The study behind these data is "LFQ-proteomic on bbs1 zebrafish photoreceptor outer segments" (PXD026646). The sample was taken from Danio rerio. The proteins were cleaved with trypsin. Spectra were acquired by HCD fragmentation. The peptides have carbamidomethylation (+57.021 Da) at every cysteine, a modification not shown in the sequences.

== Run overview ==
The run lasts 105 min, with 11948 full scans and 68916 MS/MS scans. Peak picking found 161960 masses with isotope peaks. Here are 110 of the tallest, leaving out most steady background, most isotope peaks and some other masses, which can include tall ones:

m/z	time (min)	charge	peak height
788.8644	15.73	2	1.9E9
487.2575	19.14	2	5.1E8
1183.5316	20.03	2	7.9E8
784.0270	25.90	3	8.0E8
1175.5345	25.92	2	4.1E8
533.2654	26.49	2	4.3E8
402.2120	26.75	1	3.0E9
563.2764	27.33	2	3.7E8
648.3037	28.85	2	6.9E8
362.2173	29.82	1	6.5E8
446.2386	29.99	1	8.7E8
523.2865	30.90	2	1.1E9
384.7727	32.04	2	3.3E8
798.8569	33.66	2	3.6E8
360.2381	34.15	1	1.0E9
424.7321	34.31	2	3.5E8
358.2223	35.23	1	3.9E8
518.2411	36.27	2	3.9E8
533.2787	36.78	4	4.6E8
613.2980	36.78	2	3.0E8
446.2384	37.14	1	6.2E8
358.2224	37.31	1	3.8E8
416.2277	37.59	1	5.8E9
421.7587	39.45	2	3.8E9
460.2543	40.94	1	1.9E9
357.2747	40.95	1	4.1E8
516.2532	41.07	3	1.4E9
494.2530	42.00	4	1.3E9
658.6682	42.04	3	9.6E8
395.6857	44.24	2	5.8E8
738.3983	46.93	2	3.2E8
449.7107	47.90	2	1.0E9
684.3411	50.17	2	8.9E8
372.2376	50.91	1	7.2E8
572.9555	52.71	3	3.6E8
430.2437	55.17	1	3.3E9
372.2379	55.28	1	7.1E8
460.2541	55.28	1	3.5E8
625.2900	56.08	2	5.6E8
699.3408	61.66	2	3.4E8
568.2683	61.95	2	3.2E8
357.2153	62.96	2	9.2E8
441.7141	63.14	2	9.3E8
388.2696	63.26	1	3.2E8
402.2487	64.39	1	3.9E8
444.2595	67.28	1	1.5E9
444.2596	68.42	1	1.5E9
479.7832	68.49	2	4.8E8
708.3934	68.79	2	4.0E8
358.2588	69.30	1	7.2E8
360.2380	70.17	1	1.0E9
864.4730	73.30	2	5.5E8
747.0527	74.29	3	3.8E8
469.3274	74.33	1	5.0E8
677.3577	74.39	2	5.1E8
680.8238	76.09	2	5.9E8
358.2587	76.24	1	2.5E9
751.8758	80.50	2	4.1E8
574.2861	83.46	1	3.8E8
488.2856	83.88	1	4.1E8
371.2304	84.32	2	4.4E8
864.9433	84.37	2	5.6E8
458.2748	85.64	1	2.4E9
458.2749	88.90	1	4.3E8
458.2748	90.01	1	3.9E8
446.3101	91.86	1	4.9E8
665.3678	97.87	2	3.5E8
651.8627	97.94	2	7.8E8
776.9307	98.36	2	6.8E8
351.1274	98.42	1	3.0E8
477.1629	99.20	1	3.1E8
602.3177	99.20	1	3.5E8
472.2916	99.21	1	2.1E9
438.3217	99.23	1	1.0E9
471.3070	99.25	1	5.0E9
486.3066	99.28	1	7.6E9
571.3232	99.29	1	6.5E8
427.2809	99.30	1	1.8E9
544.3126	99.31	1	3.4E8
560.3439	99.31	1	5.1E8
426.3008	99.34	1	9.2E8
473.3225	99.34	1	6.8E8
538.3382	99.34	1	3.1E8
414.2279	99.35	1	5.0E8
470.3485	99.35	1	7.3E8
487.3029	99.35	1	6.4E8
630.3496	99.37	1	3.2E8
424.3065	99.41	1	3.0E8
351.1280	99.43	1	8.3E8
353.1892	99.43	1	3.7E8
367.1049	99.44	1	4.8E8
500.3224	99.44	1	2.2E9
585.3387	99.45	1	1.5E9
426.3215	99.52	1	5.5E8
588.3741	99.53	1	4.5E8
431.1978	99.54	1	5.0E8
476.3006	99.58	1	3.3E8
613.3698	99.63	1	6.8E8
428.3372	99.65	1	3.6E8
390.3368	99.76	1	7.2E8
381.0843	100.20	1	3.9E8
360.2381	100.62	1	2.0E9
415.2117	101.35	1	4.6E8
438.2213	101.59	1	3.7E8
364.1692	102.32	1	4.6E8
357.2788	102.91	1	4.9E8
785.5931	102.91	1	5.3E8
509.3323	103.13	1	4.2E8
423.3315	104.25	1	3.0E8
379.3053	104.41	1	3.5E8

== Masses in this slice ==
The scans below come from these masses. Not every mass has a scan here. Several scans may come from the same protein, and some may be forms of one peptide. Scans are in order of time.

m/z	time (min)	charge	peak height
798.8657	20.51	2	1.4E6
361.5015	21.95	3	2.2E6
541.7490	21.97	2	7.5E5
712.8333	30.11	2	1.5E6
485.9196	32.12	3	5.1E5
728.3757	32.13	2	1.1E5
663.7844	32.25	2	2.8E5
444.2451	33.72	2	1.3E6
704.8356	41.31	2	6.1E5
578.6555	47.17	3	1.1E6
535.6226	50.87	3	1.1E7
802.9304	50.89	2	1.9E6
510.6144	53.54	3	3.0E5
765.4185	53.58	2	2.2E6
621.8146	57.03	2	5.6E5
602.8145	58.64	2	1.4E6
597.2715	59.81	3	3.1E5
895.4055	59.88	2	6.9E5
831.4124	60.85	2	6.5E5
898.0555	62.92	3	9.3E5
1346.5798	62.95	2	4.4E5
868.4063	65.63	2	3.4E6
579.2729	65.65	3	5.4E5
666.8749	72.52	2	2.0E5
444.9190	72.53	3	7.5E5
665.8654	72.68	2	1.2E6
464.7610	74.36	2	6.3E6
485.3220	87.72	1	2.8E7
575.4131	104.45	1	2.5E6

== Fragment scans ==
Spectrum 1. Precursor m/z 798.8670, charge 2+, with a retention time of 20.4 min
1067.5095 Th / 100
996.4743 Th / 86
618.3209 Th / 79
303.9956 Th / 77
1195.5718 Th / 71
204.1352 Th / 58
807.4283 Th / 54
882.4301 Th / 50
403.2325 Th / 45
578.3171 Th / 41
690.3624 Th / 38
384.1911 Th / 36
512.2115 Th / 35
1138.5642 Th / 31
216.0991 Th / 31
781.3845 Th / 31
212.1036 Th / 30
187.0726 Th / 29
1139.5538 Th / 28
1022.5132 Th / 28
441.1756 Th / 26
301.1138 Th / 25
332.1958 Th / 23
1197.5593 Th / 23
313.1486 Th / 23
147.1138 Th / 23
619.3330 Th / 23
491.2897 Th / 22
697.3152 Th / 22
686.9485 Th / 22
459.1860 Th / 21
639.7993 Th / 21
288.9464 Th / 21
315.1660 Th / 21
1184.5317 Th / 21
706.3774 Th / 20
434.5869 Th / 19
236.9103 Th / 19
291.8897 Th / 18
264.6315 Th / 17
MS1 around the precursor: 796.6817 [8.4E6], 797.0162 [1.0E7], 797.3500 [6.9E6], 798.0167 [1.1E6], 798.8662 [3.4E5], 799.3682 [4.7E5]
Identified fragments: 147.1138 [y1] | 204.1352 [y2] | 332.1958 [y3] | 403.2325 [y4] | 618.3209 [y6] | 781.3845 [y7] | 882.4301 [y8] | 996.4743 [y9] | 1067.5095 [y10] | 1138.5642 [y11] | 1195.5718 [y12] | 187.0726 [b2] | 301.1138 [b3] | 459.1860 [b5] | 315.1660 [y3-NH3] | 639.7993 [y13-H2O^2] | 697.3152 [y14-NH3^2] | 441.1756 [b5-H2O] | 512.2115 [b6-H2O] | 216.0991 [internal-NT]
Best candidate: DANTGAANTYSQAQGK (99%)
Source protein: Atypical kinase COQ8A, mitochondrial (coq8a, Q5RGU1)

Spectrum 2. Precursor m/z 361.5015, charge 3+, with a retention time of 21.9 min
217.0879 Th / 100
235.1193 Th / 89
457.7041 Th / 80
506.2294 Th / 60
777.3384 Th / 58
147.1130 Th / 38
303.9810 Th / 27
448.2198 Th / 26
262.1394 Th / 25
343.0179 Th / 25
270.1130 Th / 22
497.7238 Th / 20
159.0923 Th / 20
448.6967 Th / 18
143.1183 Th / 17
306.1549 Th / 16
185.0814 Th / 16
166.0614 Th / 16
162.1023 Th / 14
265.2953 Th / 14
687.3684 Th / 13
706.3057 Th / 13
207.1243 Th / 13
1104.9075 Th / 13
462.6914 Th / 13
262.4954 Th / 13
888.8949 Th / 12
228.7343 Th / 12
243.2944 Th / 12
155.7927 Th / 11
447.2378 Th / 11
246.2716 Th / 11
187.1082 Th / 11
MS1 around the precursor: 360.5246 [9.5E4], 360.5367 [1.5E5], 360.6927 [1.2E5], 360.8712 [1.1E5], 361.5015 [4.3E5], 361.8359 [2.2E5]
Identified fragments: 147.1130 [y1] | 262.1394 [y2] | 448.2198 [y3] | 706.3057 [y5] | 777.3384 [y6] | 457.7041 [y7^2] | 306.1549 [b3] | 506.2294 [b5] | 448.6967 [y7-H2O^2] | 497.7238 [y8-NH3^2] | 207.1243 [internal-PH-CO] | 235.1193 [internal-PH] | 159.0923 [immonium W]
Best candidate: APHAEEWDK (99%)
Source protein: Amine oxidase [flavin-containing] (mao, Q6NSN2)

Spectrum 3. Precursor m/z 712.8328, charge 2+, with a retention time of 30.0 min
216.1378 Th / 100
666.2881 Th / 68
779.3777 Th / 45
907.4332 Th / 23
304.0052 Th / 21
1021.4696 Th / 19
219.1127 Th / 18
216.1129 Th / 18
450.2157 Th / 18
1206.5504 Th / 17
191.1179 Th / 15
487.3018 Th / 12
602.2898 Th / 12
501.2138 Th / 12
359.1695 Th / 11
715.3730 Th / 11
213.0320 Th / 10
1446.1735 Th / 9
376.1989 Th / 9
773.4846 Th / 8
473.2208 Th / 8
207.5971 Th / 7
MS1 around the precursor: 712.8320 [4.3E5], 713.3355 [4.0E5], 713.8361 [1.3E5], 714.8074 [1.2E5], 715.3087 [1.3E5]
Identified fragments: 450.2157 [y4] | 666.2881 [y6] | 779.3777 [y7] | 907.4332 [y8] | 1021.4696 [y9] | 1206.5504 [y12] | 219.1127 [b2] | 602.2898 [y6-CH4SO] | 715.3730 [y7-CH4SO] | 501.2138 [b6-NH3] | 191.1179 [a2]
Best candidate: FAGGANQISEGM(ox)AR (90%)
Source protein: Amine oxidase [flavin-containing] (mao, Q6NSN2)

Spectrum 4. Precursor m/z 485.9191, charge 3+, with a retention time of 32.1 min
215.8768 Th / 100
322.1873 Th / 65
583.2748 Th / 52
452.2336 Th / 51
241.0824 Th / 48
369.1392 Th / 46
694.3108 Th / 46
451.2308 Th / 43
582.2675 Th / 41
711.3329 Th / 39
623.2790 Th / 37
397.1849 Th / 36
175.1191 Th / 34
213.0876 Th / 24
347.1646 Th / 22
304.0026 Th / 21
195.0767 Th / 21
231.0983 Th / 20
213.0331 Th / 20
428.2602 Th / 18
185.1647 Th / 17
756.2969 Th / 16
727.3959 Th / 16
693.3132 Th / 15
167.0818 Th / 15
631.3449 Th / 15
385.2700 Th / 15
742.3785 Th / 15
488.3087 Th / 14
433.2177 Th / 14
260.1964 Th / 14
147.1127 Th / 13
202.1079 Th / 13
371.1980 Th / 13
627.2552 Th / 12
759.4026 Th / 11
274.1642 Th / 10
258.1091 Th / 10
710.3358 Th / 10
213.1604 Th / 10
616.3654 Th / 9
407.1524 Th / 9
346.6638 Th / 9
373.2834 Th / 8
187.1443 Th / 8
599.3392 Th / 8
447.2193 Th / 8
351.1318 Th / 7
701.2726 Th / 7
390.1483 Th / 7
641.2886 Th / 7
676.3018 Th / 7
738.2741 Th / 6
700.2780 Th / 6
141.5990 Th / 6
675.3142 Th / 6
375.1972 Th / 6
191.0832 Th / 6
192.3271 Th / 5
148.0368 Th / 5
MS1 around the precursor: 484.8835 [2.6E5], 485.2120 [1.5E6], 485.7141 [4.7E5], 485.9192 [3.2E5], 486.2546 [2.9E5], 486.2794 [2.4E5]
Identified fragments: 147.1127 [y1] | 260.1964 [y2] | 373.2834 [y3] | 187.1443 [y3^2] | 488.3087 [y4] | 616.3654 [y5] | 599.3392 [y10^2] | 641.2886 [b5] | 727.3959 [y6-NH3] | 241.0824 [b2-H2O] | 397.1849 [b3-H2O] | 623.2790 [b5-H2O] | 694.3108 [b6-H2O] | 231.0983 [a2]
Best candidate: EERPEAQQDILK (99%)
Source protein: Palmitoyltransferase ZDHHC20-A (zdhhc20a, F1Q7H8)

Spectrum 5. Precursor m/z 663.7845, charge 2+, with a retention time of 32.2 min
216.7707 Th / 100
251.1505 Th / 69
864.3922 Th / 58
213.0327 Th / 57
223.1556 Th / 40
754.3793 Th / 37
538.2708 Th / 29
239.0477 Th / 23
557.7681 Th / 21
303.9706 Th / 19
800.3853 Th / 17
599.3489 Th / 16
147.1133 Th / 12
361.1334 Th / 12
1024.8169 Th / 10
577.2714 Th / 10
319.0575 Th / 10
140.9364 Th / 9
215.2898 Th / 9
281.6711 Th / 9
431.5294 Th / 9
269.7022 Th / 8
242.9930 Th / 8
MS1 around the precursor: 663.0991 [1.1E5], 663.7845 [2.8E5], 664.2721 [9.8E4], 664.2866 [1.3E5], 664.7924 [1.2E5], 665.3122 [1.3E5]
Identified fragments: nothing assigned
Best candidate: no confident match

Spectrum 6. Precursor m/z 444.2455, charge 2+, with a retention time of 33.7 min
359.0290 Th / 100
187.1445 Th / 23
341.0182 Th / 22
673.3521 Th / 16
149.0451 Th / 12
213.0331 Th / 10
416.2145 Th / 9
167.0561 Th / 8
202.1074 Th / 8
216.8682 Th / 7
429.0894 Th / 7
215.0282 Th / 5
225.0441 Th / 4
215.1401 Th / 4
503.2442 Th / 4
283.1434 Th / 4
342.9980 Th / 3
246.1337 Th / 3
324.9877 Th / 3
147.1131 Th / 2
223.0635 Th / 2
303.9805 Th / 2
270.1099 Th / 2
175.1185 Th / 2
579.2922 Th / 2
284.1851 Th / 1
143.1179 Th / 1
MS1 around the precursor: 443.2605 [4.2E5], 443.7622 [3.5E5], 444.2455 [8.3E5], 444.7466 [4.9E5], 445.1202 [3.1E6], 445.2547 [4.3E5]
Identified fragments: 147.1131 [y1] | 416.2145 [y4] | 503.2442 [y5] | 673.3521 [y7] | 215.1401 [b2] | 187.1445 [a2] | 270.1099 [internal-PGD]
Best candidate: TLGLSPGDK (99%)
Source protein: NAD-dependent protein deacetylase sirtuin-2 (sirt2, Q7ZVK3)

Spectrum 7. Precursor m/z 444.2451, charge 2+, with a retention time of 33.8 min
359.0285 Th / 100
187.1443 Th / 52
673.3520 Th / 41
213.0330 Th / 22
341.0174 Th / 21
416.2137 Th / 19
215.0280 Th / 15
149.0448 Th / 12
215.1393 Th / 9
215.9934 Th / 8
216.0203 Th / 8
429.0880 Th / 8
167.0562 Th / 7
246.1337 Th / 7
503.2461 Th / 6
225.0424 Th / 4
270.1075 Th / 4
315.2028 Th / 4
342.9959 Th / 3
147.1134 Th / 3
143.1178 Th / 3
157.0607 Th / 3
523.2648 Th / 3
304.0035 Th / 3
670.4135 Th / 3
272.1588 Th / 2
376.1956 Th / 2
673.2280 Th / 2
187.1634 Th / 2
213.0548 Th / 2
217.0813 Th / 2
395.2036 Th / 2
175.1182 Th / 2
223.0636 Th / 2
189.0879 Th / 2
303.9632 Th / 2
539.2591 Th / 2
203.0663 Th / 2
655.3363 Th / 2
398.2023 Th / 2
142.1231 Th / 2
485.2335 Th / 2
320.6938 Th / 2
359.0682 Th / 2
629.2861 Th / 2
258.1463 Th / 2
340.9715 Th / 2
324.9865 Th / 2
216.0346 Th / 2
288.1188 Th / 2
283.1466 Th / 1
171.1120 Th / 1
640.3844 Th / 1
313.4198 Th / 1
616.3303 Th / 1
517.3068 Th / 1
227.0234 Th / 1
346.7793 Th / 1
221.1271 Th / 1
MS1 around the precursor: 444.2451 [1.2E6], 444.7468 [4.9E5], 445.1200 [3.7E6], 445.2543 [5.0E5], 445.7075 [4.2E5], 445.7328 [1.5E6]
The same precursor as scan 6 and at about the same time. Shared peaks include that scan's b2, y1, y4, y5 and y7.
Identified fragments: 147.1134 [y1] | 416.2137 [y4] | 503.2461 [y5] | 616.3303 [y6] | 673.3520 [y7] | 215.1393 [b2] | 272.1588 [b3] | 398.2023 [y4-H2O] | 485.2335 [y5-H2O] | 655.3363 [y7-H2O] | 187.1443 [a2] | 258.1463 [internal-GLS] | 270.1075 [internal-PGD]
Best candidate: TLGLSPGDK (99%)
Source protein: NAD-dependent protein deacetylase sirtuin-2 (sirt2, Q7ZVK3)

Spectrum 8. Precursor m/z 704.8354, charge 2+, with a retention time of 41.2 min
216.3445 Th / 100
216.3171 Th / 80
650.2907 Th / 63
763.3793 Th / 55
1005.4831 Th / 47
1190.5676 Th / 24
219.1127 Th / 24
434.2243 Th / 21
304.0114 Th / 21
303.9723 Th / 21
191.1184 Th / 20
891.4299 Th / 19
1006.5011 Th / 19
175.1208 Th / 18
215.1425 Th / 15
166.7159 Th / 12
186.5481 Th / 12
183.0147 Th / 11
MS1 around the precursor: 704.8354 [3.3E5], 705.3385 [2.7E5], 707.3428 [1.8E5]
Compared with scan 3, the neutral mass is about 15.99 Da lighter. The peaks in common include that scan's b2. Shifted by that mass: scan 3's y4 to 434.2243, y6 to 650.2907, y7 to 763.3793, y8 to 891.4299, y9 to 1005.4831.
Identified fragments: 175.1208 [y1] | 434.2243 [y4] | 650.2907 [y6] | 763.3793 [y7] | 891.4299 [y8] | 1005.4831 [y9] | 1190.5676 [y12] | 219.1127 [b2] | 191.1184 [a2]
Best candidate: FAGGANQISEGMAR (99%)
Source protein: Amine oxidase [flavin-containing] (mao, Q6NSN2)

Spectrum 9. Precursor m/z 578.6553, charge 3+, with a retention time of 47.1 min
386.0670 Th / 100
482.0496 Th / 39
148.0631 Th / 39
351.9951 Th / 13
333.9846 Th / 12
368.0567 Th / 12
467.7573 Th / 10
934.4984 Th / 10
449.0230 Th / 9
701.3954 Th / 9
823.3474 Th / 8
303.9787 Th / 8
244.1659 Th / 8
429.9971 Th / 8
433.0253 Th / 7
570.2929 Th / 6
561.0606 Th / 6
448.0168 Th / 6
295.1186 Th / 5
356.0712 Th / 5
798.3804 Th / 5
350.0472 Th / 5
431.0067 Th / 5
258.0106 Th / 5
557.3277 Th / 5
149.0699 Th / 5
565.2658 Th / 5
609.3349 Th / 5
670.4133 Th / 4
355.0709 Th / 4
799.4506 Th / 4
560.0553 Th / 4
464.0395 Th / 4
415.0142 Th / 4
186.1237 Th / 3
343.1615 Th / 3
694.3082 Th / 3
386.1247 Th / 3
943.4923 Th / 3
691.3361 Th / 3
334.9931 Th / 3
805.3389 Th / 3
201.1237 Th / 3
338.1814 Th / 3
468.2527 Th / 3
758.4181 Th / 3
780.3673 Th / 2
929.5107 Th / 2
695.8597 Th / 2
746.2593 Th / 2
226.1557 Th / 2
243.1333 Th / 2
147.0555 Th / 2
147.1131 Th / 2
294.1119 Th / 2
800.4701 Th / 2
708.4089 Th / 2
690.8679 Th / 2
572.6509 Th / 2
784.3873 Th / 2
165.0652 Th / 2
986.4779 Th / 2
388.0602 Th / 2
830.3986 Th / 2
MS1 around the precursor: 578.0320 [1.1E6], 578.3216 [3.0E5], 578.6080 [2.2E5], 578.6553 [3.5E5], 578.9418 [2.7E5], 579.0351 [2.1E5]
Identified fragments: 147.1131 [y1] | 244.1659 [y2] | 609.3349 [y5] | 708.4089 [y6] | 934.4984 [y8] | 467.7573 [y8^2] | 557.3277 [b5] | 670.4133 [b6] | 799.4506 [b7] | 695.8597 [b12^2] | 226.1557 [y2-H2O] | 572.6509 [prec-NH3^3]
Best candidate: KLVSEIEPEVHEVPK via the M+1 peak (75%)
Source protein: RD3 domain-containing protein (wu:fk56e01, A3KNK2), if the peptide is right

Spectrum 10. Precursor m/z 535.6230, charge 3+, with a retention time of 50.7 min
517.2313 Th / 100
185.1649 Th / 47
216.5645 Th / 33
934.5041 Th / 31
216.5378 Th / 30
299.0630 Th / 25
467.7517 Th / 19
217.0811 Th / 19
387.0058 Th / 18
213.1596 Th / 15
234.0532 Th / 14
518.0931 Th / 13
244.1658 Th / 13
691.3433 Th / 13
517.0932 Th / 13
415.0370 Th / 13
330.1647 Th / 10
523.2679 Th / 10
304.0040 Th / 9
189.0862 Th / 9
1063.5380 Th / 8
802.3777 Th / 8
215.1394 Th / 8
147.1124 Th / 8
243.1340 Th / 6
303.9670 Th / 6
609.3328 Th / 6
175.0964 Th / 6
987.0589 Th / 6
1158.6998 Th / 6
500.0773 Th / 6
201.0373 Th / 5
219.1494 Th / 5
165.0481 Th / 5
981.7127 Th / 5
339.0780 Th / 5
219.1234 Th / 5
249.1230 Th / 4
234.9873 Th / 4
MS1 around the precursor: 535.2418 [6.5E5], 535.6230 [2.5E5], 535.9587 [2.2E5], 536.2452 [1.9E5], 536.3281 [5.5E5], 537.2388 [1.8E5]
Identified fragments: 147.1124 [y1] | 244.1658 [y2] | 609.3328 [y5] | 934.5041 [y8] | 467.7517 [y8^2] | 1063.5380 [y9] | 213.1596 [b2] | 523.2679 [y9-H2O^2] | 185.1649 [a2] | 330.1647 [internal-SEI] | 691.3433 [internal-PEVHEV]
Best candidate: LVSEIEPEVHEVPK (90%)
Source protein: RD3 domain-containing protein (wu:fk56e01, A3KNK2)

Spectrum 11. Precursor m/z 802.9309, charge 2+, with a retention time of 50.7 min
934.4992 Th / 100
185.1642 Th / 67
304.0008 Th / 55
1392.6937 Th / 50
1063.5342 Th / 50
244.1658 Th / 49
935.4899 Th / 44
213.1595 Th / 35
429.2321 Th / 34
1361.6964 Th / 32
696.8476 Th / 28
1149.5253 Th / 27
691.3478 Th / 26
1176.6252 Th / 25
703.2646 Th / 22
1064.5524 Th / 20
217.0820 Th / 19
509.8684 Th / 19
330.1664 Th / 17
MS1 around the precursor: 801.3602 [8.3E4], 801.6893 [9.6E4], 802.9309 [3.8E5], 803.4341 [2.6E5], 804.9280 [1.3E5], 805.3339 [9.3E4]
The same neutral mass as scan 10, at another charge and at about the same time. Recurring here: that scan's b2, y2, y8 and y9.
Identified fragments: 244.1658 [y2] | 934.4992 [y8] | 1063.5342 [y9] | 1176.6252 [y10] | 1392.6937 [y12] | 696.8476 [y12^2] | 213.1595 [b2] | 429.2321 [b4] | 1361.6964 [b12] | 185.1642 [a2] | 217.0820 [internal-SE] | 330.1664 [internal-SEI]
Best candidate: LVSEIEPEVHEVPK (90%)
Source protein: RD3 domain-containing protein (wu:fk56e01, A3KNK2)

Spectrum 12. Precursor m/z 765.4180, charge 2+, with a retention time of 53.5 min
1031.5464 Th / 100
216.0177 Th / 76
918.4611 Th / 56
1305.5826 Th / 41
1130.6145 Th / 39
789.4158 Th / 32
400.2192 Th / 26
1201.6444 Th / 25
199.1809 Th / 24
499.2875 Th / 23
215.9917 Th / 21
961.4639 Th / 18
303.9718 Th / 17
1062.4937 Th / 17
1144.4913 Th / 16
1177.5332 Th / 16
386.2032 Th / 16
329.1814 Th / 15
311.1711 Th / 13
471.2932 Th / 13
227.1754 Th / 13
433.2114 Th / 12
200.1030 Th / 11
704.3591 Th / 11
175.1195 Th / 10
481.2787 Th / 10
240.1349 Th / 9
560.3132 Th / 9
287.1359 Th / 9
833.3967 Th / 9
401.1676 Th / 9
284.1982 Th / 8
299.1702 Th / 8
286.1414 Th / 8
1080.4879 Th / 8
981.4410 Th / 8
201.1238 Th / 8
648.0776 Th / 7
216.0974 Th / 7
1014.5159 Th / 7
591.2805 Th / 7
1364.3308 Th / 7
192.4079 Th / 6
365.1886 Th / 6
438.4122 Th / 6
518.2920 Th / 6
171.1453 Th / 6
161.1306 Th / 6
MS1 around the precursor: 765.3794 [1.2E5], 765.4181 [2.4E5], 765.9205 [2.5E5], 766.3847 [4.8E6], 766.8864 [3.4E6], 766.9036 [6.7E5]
Identified fragments: 175.1195 [y1] | 560.3132 [y5] | 789.4158 [y7] | 918.4611 [y8] | 1031.5464 [y9] | 1130.6145 [y10] | 1201.6444 [y11] | 201.1238 [b2] | 329.1814 [b3] | 400.2192 [b4] | 499.2875 [b5] | 386.2032 [y7-H2O^2] | 1014.5159 [y9-NH3] | 311.1711 [b3-H2O] | 481.2787 [b5-H2O] | 471.2932 [a5] | 200.1030 [internal-QA] | 216.0974 [internal-SQ] | 287.1359 [internal-SQA] | 299.1702 [internal-QAV]
Best candidate: LSQAVIETQANSLR (99%)
Source protein: Atypical kinase COQ8A, mitochondrial (coq8a, Q5RGU1)
Another precursor seems to contribute: ILGADTGAELEETGR/2 at m/z 766.38, with 227.1754 [b2] | 284.1982 [b3] | 704.3591 [y6] | 833.3967 [y7] | 1177.5332 [y11] | 1305.5826 [y13]

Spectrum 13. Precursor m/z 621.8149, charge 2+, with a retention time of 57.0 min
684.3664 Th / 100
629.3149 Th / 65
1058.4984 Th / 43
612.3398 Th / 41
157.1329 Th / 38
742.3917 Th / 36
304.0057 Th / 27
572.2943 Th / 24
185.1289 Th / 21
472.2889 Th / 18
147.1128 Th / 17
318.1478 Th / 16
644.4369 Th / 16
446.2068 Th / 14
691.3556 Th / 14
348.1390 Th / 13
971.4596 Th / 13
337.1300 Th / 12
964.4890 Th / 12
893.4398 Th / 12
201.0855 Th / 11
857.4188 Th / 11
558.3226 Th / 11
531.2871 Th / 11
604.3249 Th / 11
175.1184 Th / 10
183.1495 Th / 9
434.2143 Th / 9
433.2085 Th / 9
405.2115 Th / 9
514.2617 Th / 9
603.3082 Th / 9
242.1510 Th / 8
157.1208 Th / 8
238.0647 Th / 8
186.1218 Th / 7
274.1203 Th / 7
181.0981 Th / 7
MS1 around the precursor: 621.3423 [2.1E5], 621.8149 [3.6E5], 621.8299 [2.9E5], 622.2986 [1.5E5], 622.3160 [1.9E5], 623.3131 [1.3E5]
Identified fragments: 175.1184 [y1] | 572.2943 [y4] | 629.3149 [y5] | 742.3917 [y6] | 857.4188 [y7] | 971.4596 [y8] | 1058.4984 [y9] | 185.1289 [b2] | 157.1329 [a2]
Best candidate: ALSNDLGPNWR (99%)
Source protein: Atypical kinase COQ8A, mitochondrial (coq8a, Q5RGU1)

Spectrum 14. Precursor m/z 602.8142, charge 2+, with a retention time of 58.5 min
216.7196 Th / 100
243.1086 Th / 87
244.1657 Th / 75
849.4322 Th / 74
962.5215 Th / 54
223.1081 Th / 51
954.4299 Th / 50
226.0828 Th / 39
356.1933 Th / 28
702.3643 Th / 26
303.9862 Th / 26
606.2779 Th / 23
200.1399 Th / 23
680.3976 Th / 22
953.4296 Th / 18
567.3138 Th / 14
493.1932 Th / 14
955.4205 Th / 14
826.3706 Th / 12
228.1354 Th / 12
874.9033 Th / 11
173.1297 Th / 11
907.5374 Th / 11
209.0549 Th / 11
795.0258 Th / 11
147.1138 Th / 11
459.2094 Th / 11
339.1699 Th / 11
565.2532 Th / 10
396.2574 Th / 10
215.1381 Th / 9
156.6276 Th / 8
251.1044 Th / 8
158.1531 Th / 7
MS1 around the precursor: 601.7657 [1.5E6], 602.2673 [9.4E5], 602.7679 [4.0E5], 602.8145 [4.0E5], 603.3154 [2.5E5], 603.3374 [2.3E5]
Identified fragments: 147.1138 [y1] | 244.1657 [y2] | 702.3643 [y6] | 849.4322 [y7] | 962.5215 [y8] | 243.1086 [b2] | 356.1933 [b3] | 226.0828 [b2-NH3] | 339.1699 [b3-NH3] | 459.2094 [internal-SEEI] | 493.1932 [internal-FSEE]
Best candidate: NQIFSEEIPK (99%)
Source protein: NAD-dependent protein deacetylase sirtuin-2 (sirt2, Q7ZVK3)

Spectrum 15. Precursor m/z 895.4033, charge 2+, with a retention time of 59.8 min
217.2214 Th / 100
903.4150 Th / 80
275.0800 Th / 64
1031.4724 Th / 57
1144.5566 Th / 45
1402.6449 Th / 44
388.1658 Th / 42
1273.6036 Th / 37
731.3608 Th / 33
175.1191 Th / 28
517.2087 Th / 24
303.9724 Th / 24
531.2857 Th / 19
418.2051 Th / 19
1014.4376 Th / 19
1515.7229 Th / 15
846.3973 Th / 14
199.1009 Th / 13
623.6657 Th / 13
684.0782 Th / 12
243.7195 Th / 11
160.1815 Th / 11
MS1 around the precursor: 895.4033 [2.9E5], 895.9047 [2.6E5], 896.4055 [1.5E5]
Identified fragments: 175.1191 [y1] | 418.2051 [y3] | 531.2857 [y4] | 731.3608 [y6] | 846.3973 [y7] | 903.4150 [y8] | 1031.4724 [y9] | 1144.5566 [y10] | 1273.6036 [y11] | 1402.6449 [y12] | 1515.7229 [y13] | 275.0800 [b2] | 388.1658 [b3] | 517.2087 [b4] | 1014.4376 [y9-NH3]
Best candidate: NCLEELQGDAELQDR (99%)
Source protein: RD3 domain-containing protein (wu:fk56e01, A3KNK2)

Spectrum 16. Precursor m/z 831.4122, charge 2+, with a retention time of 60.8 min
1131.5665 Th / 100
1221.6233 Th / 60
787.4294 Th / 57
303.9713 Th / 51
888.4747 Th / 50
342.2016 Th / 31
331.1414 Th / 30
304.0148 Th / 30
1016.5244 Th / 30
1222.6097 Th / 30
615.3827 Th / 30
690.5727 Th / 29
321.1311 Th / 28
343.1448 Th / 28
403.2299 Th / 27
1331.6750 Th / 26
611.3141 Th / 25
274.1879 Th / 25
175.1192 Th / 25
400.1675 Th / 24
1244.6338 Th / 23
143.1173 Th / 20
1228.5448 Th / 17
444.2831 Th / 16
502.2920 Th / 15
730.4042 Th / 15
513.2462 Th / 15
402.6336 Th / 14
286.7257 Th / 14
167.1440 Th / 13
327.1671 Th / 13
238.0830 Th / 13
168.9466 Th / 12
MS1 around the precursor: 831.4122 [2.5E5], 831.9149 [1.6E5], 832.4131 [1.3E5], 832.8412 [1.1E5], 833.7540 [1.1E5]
Identified fragments: 175.1192 [y1] | 274.1879 [y2] | 403.2299 [y3] | 502.2920 [y4] | 615.3827 [y5] | 730.4042 [y6] | 787.4294 [y7] | 888.4747 [y8] | 1016.5244 [y9] | 1131.5665 [y10] | 1244.6338 [y11] | 1331.6750 [y12] | 331.1414 [b3] | 400.1675 [b4-H2O] | 513.2462 [b5-H2O] | 143.1173 [a2] | 342.2016 [internal-LVE]
Best candidate: AVCSIDQTGDLVEVR (99%)
Source protein: Amine oxidase [flavin-containing] (mao, Q6NSN2)

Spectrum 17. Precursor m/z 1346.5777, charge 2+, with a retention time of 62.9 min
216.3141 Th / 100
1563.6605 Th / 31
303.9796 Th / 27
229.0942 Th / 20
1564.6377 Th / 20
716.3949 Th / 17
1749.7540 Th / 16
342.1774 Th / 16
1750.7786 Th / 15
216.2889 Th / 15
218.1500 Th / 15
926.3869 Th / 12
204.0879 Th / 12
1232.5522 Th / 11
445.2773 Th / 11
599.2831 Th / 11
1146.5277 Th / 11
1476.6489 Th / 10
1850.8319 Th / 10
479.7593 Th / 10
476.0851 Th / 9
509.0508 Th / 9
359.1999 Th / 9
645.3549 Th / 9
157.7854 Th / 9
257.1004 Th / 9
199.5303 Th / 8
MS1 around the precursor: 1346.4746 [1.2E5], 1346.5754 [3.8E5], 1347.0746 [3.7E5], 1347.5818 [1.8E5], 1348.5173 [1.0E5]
Identified fragments: 218.1500 [y2] | 445.2773 [y4] | 645.3549 [y6] | 716.3949 [y7] | 1232.5522 [y11] | 1476.6489 [y13] | 1563.6605 [y14] | 1749.7540 [y15] | 229.0942 [b2] | 342.1774 [b3] | 599.2831 [b5] | 926.3869 [b8-NH3]
Best candidate: NNLQEENTWSDEEEEEAAEQVAK (99%)
Source protein: RD3 domain-containing protein (wu:fk56e01, A3KNK2)

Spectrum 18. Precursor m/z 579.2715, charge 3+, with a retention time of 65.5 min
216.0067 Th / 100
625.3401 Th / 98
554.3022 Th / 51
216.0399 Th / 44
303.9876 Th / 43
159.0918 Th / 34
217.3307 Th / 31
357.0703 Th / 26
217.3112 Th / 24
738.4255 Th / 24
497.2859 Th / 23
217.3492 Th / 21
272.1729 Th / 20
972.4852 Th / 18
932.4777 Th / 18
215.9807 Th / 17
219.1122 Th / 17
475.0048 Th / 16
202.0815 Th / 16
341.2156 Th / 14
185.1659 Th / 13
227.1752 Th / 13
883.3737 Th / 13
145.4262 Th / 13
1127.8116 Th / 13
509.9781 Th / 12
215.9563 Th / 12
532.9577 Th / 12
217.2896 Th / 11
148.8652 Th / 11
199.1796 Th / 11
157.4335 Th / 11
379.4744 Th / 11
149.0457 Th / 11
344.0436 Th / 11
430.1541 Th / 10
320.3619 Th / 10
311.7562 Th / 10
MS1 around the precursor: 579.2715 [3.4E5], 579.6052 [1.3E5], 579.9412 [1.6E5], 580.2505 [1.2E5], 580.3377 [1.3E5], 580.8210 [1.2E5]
Identified fragments: 272.1729 [y2] | 497.2859 [y4] | 554.3022 [y5] | 625.3401 [y6] | 738.4255 [y7] | 202.0815 [b2] | 430.1541 [b5-NH3] | 159.0918 [immonium W]
Best candidate: NSSSADYSWLAGPQPR (90%)
Source protein: RD3 domain-containing protein (wu:fk56e01, A3KNK2)

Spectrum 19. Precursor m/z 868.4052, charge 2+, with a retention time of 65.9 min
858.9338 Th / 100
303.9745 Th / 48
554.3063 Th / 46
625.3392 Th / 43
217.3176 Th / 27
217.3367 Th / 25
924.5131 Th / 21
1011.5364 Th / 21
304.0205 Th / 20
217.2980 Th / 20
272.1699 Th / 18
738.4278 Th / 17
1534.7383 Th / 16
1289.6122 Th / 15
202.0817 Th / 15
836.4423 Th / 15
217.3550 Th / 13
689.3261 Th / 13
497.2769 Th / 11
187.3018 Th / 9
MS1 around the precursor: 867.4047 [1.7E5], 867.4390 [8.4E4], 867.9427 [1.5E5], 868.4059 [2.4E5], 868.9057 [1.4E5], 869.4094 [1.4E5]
The same neutral mass as scan 18, in a different charge state and at about the same time. The peaks in common include scan 18's b2, y2, y4, y5, y6 and y7.
Identified fragments: 272.1699 [y2] | 497.2769 [y4] | 554.3063 [y5] | 625.3392 [y6] | 738.4278 [y7] | 924.5131 [y8] | 1011.5364 [y9] | 1289.6122 [y11] | 1534.7383 [y14] | 202.0817 [b2]
Best candidate: NSSSADYSWLAGPQPR (99%)
Source protein: RD3 domain-containing protein (wu:fk56e01, A3KNK2)

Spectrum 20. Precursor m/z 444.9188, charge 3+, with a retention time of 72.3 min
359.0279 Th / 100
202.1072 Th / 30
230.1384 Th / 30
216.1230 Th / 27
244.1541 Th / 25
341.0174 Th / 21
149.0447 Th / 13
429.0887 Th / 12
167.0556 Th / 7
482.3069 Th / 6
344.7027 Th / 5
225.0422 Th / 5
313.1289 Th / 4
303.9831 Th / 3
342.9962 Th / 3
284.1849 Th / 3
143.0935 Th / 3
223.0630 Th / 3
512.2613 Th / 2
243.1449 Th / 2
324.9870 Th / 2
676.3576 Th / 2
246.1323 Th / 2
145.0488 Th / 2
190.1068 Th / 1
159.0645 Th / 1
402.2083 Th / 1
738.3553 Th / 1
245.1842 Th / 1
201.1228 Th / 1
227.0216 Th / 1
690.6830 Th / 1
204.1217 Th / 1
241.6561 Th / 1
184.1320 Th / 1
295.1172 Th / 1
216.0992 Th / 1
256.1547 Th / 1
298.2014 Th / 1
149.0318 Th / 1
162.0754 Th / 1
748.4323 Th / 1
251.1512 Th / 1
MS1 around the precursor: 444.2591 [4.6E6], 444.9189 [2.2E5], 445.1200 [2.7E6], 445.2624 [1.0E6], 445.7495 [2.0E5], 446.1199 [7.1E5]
Identified fragments: 482.3069 [y4] | 241.6561 [y4^2] | 298.2014 [y5^2] | 251.1512 [b2] | 512.2613 [b4] | 738.3553 [b6]
Best candidate: IHFNPELPPLR (90%)
Source protein: Amine oxidase [flavin-containing] (mao, Q6NSN2)

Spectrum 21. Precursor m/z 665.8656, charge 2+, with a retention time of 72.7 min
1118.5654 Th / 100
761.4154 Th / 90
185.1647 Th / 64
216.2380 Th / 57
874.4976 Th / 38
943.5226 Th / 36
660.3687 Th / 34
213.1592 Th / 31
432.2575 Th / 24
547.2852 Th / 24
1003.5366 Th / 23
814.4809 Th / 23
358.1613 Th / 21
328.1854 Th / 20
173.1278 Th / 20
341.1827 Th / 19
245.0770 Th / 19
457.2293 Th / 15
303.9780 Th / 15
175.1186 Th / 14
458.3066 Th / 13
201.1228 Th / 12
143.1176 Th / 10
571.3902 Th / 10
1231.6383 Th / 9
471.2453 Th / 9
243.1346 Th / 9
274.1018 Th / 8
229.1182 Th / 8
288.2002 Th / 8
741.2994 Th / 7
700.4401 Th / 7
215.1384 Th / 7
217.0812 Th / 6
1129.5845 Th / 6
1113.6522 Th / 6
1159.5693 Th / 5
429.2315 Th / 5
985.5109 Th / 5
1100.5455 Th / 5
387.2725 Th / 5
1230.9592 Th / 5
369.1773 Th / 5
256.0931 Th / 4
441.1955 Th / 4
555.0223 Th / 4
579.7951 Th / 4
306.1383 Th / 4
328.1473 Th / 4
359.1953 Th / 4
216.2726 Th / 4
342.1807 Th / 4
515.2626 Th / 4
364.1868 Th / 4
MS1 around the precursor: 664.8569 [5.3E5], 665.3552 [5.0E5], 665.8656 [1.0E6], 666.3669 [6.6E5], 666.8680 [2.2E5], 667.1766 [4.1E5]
Identified fragments: 175.1186 [y1] | 432.2575 [y4] | 547.2852 [y5] | 660.3687 [y6] | 761.4154 [y7] | 874.4976 [y8] | 1003.5366 [y9] | 1118.5654 [y10] | 1231.6383 [y11] | 213.1592 [b2] | 328.1854 [b3] | 457.2293 [b4] | 1100.5455 [y10-H2O] | 185.1647 [a2] | 429.2315 [a4] | 201.1228 [internal-LD-CO] | 215.1384 [internal-LT] | 217.0812 [internal-DE-CO] | 229.1182 [internal-LD] | 243.1346 [internal-EL] | 245.0770 [internal-DE] | 358.1613 [internal-LDE] | 471.2453 [internal-LDEL]
Best candidate: VLDELTLDSVAR (99%)
Source protein: NAD-dependent protein deacetylase sirtuin-2 (sirt2, Q7ZVK3)

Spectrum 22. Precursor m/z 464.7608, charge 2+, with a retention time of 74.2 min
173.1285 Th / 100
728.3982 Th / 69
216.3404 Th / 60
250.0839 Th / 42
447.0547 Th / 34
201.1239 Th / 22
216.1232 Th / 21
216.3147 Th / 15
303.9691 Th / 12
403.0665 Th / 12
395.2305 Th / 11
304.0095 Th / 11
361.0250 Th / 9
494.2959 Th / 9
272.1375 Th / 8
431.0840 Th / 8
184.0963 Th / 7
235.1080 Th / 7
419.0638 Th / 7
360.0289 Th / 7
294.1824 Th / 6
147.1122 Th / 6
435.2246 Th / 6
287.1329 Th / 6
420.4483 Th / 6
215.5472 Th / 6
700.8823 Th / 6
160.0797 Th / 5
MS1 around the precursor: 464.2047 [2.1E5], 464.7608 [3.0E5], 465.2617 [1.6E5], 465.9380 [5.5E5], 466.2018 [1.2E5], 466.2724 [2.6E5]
Identified fragments: 147.1122 [y1] | 294.1824 [y2] | 395.2305 [y3] | 494.2959 [y4] | 728.3982 [y6] | 201.1239 [b2] | 435.2246 [b4] | 173.1285 [a2] | 235.1080 [internal-SF]
Best candidate: SLSFVTFK (99%)
Source protein: RD3 domain-containing protein (wu:fk56e01, A3KNK2)

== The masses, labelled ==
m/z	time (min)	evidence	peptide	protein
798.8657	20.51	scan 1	DANTGAANTYSQAQGK	coq8a
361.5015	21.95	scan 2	APHAEEWDK	mao
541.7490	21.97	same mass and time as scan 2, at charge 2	APHAEEWDK	mao
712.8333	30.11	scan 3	FAGGANQISEGM(ox)AR	mao
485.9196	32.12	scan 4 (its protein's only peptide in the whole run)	EERPEAQQDILK	zdhhc20a (rests on one peptide)
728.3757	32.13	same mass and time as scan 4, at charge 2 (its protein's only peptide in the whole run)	EERPEAQQDILK	zdhhc20a (rests on one peptide)
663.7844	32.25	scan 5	unassigned	-
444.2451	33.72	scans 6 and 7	TLGLSPGDK	sirt2
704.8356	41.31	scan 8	FAGGANQISEGMAR	mao
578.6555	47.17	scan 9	KLVSEIEPEVHEVPK via the M+1 peak (uncertain)	wu:fk56e01, if the peptide is right
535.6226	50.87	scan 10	LVSEIEPEVHEVPK	wu:fk56e01
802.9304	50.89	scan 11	LVSEIEPEVHEVPK	wu:fk56e01
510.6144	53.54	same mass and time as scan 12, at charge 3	LSQAVIETQANSLR	coq8a
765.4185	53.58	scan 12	LSQAVIETQANSLR	coq8a
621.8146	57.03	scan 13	ALSNDLGPNWR	coq8a
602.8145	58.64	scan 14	NQIFSEEIPK	sirt2
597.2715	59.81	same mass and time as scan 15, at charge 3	NCLEELQGDAELQDR	wu:fk56e01
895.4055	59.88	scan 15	NCLEELQGDAELQDR	wu:fk56e01
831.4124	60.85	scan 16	AVCSIDQTGDLVEVR	mao
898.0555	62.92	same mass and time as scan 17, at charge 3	NNLQEENTWSDEEEEEAAEQVAK	wu:fk56e01
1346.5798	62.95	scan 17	NNLQEENTWSDEEEEEAAEQVAK	wu:fk56e01
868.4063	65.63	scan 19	NSSSADYSWLAGPQPR	wu:fk56e01
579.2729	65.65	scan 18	NSSSADYSWLAGPQPR	wu:fk56e01
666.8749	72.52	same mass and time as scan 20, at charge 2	IHFNPELPPLR	mao
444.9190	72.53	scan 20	IHFNPELPPLR	mao
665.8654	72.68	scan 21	VLDELTLDSVAR	sirt2
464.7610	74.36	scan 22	SLSFVTFK	wu:fk56e01
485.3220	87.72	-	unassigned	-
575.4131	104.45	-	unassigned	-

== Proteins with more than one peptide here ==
- Scans 1, 12 and 13: 3 peptides of Atypical kinase COQ8A, mitochondrial (coq8a, Q5RGU1). These scans cover residues 15-28, 96-111 and 284-294 of its 619 residues.
- Scans 2, 3, 8, 16 and 20: 4 peptides of Amine oxidase [flavin-containing] (mao, Q6NSN2). These scans cover residues 138-146, 211-224, 235-249 and 273-283 of its 522 residues.
- Scans 6, 7, 14 and 21: 3 peptides of NAD-dependent protein deacetylase sirtuin-2 (sirt2, Q7ZVK3). These scans cover residues 47-67 and 209-218 of its 379 residues.
- Scans 10, 11, 15, 17, 18, 19 and 22: 5 peptides of RD3 domain-containing protein (wu:fk56e01, A3KNK2). These scans cover residues 55-70, 105-118, 126-140, 151-158 and 176-198 of its 222 residues. Scan 9 may belong here too.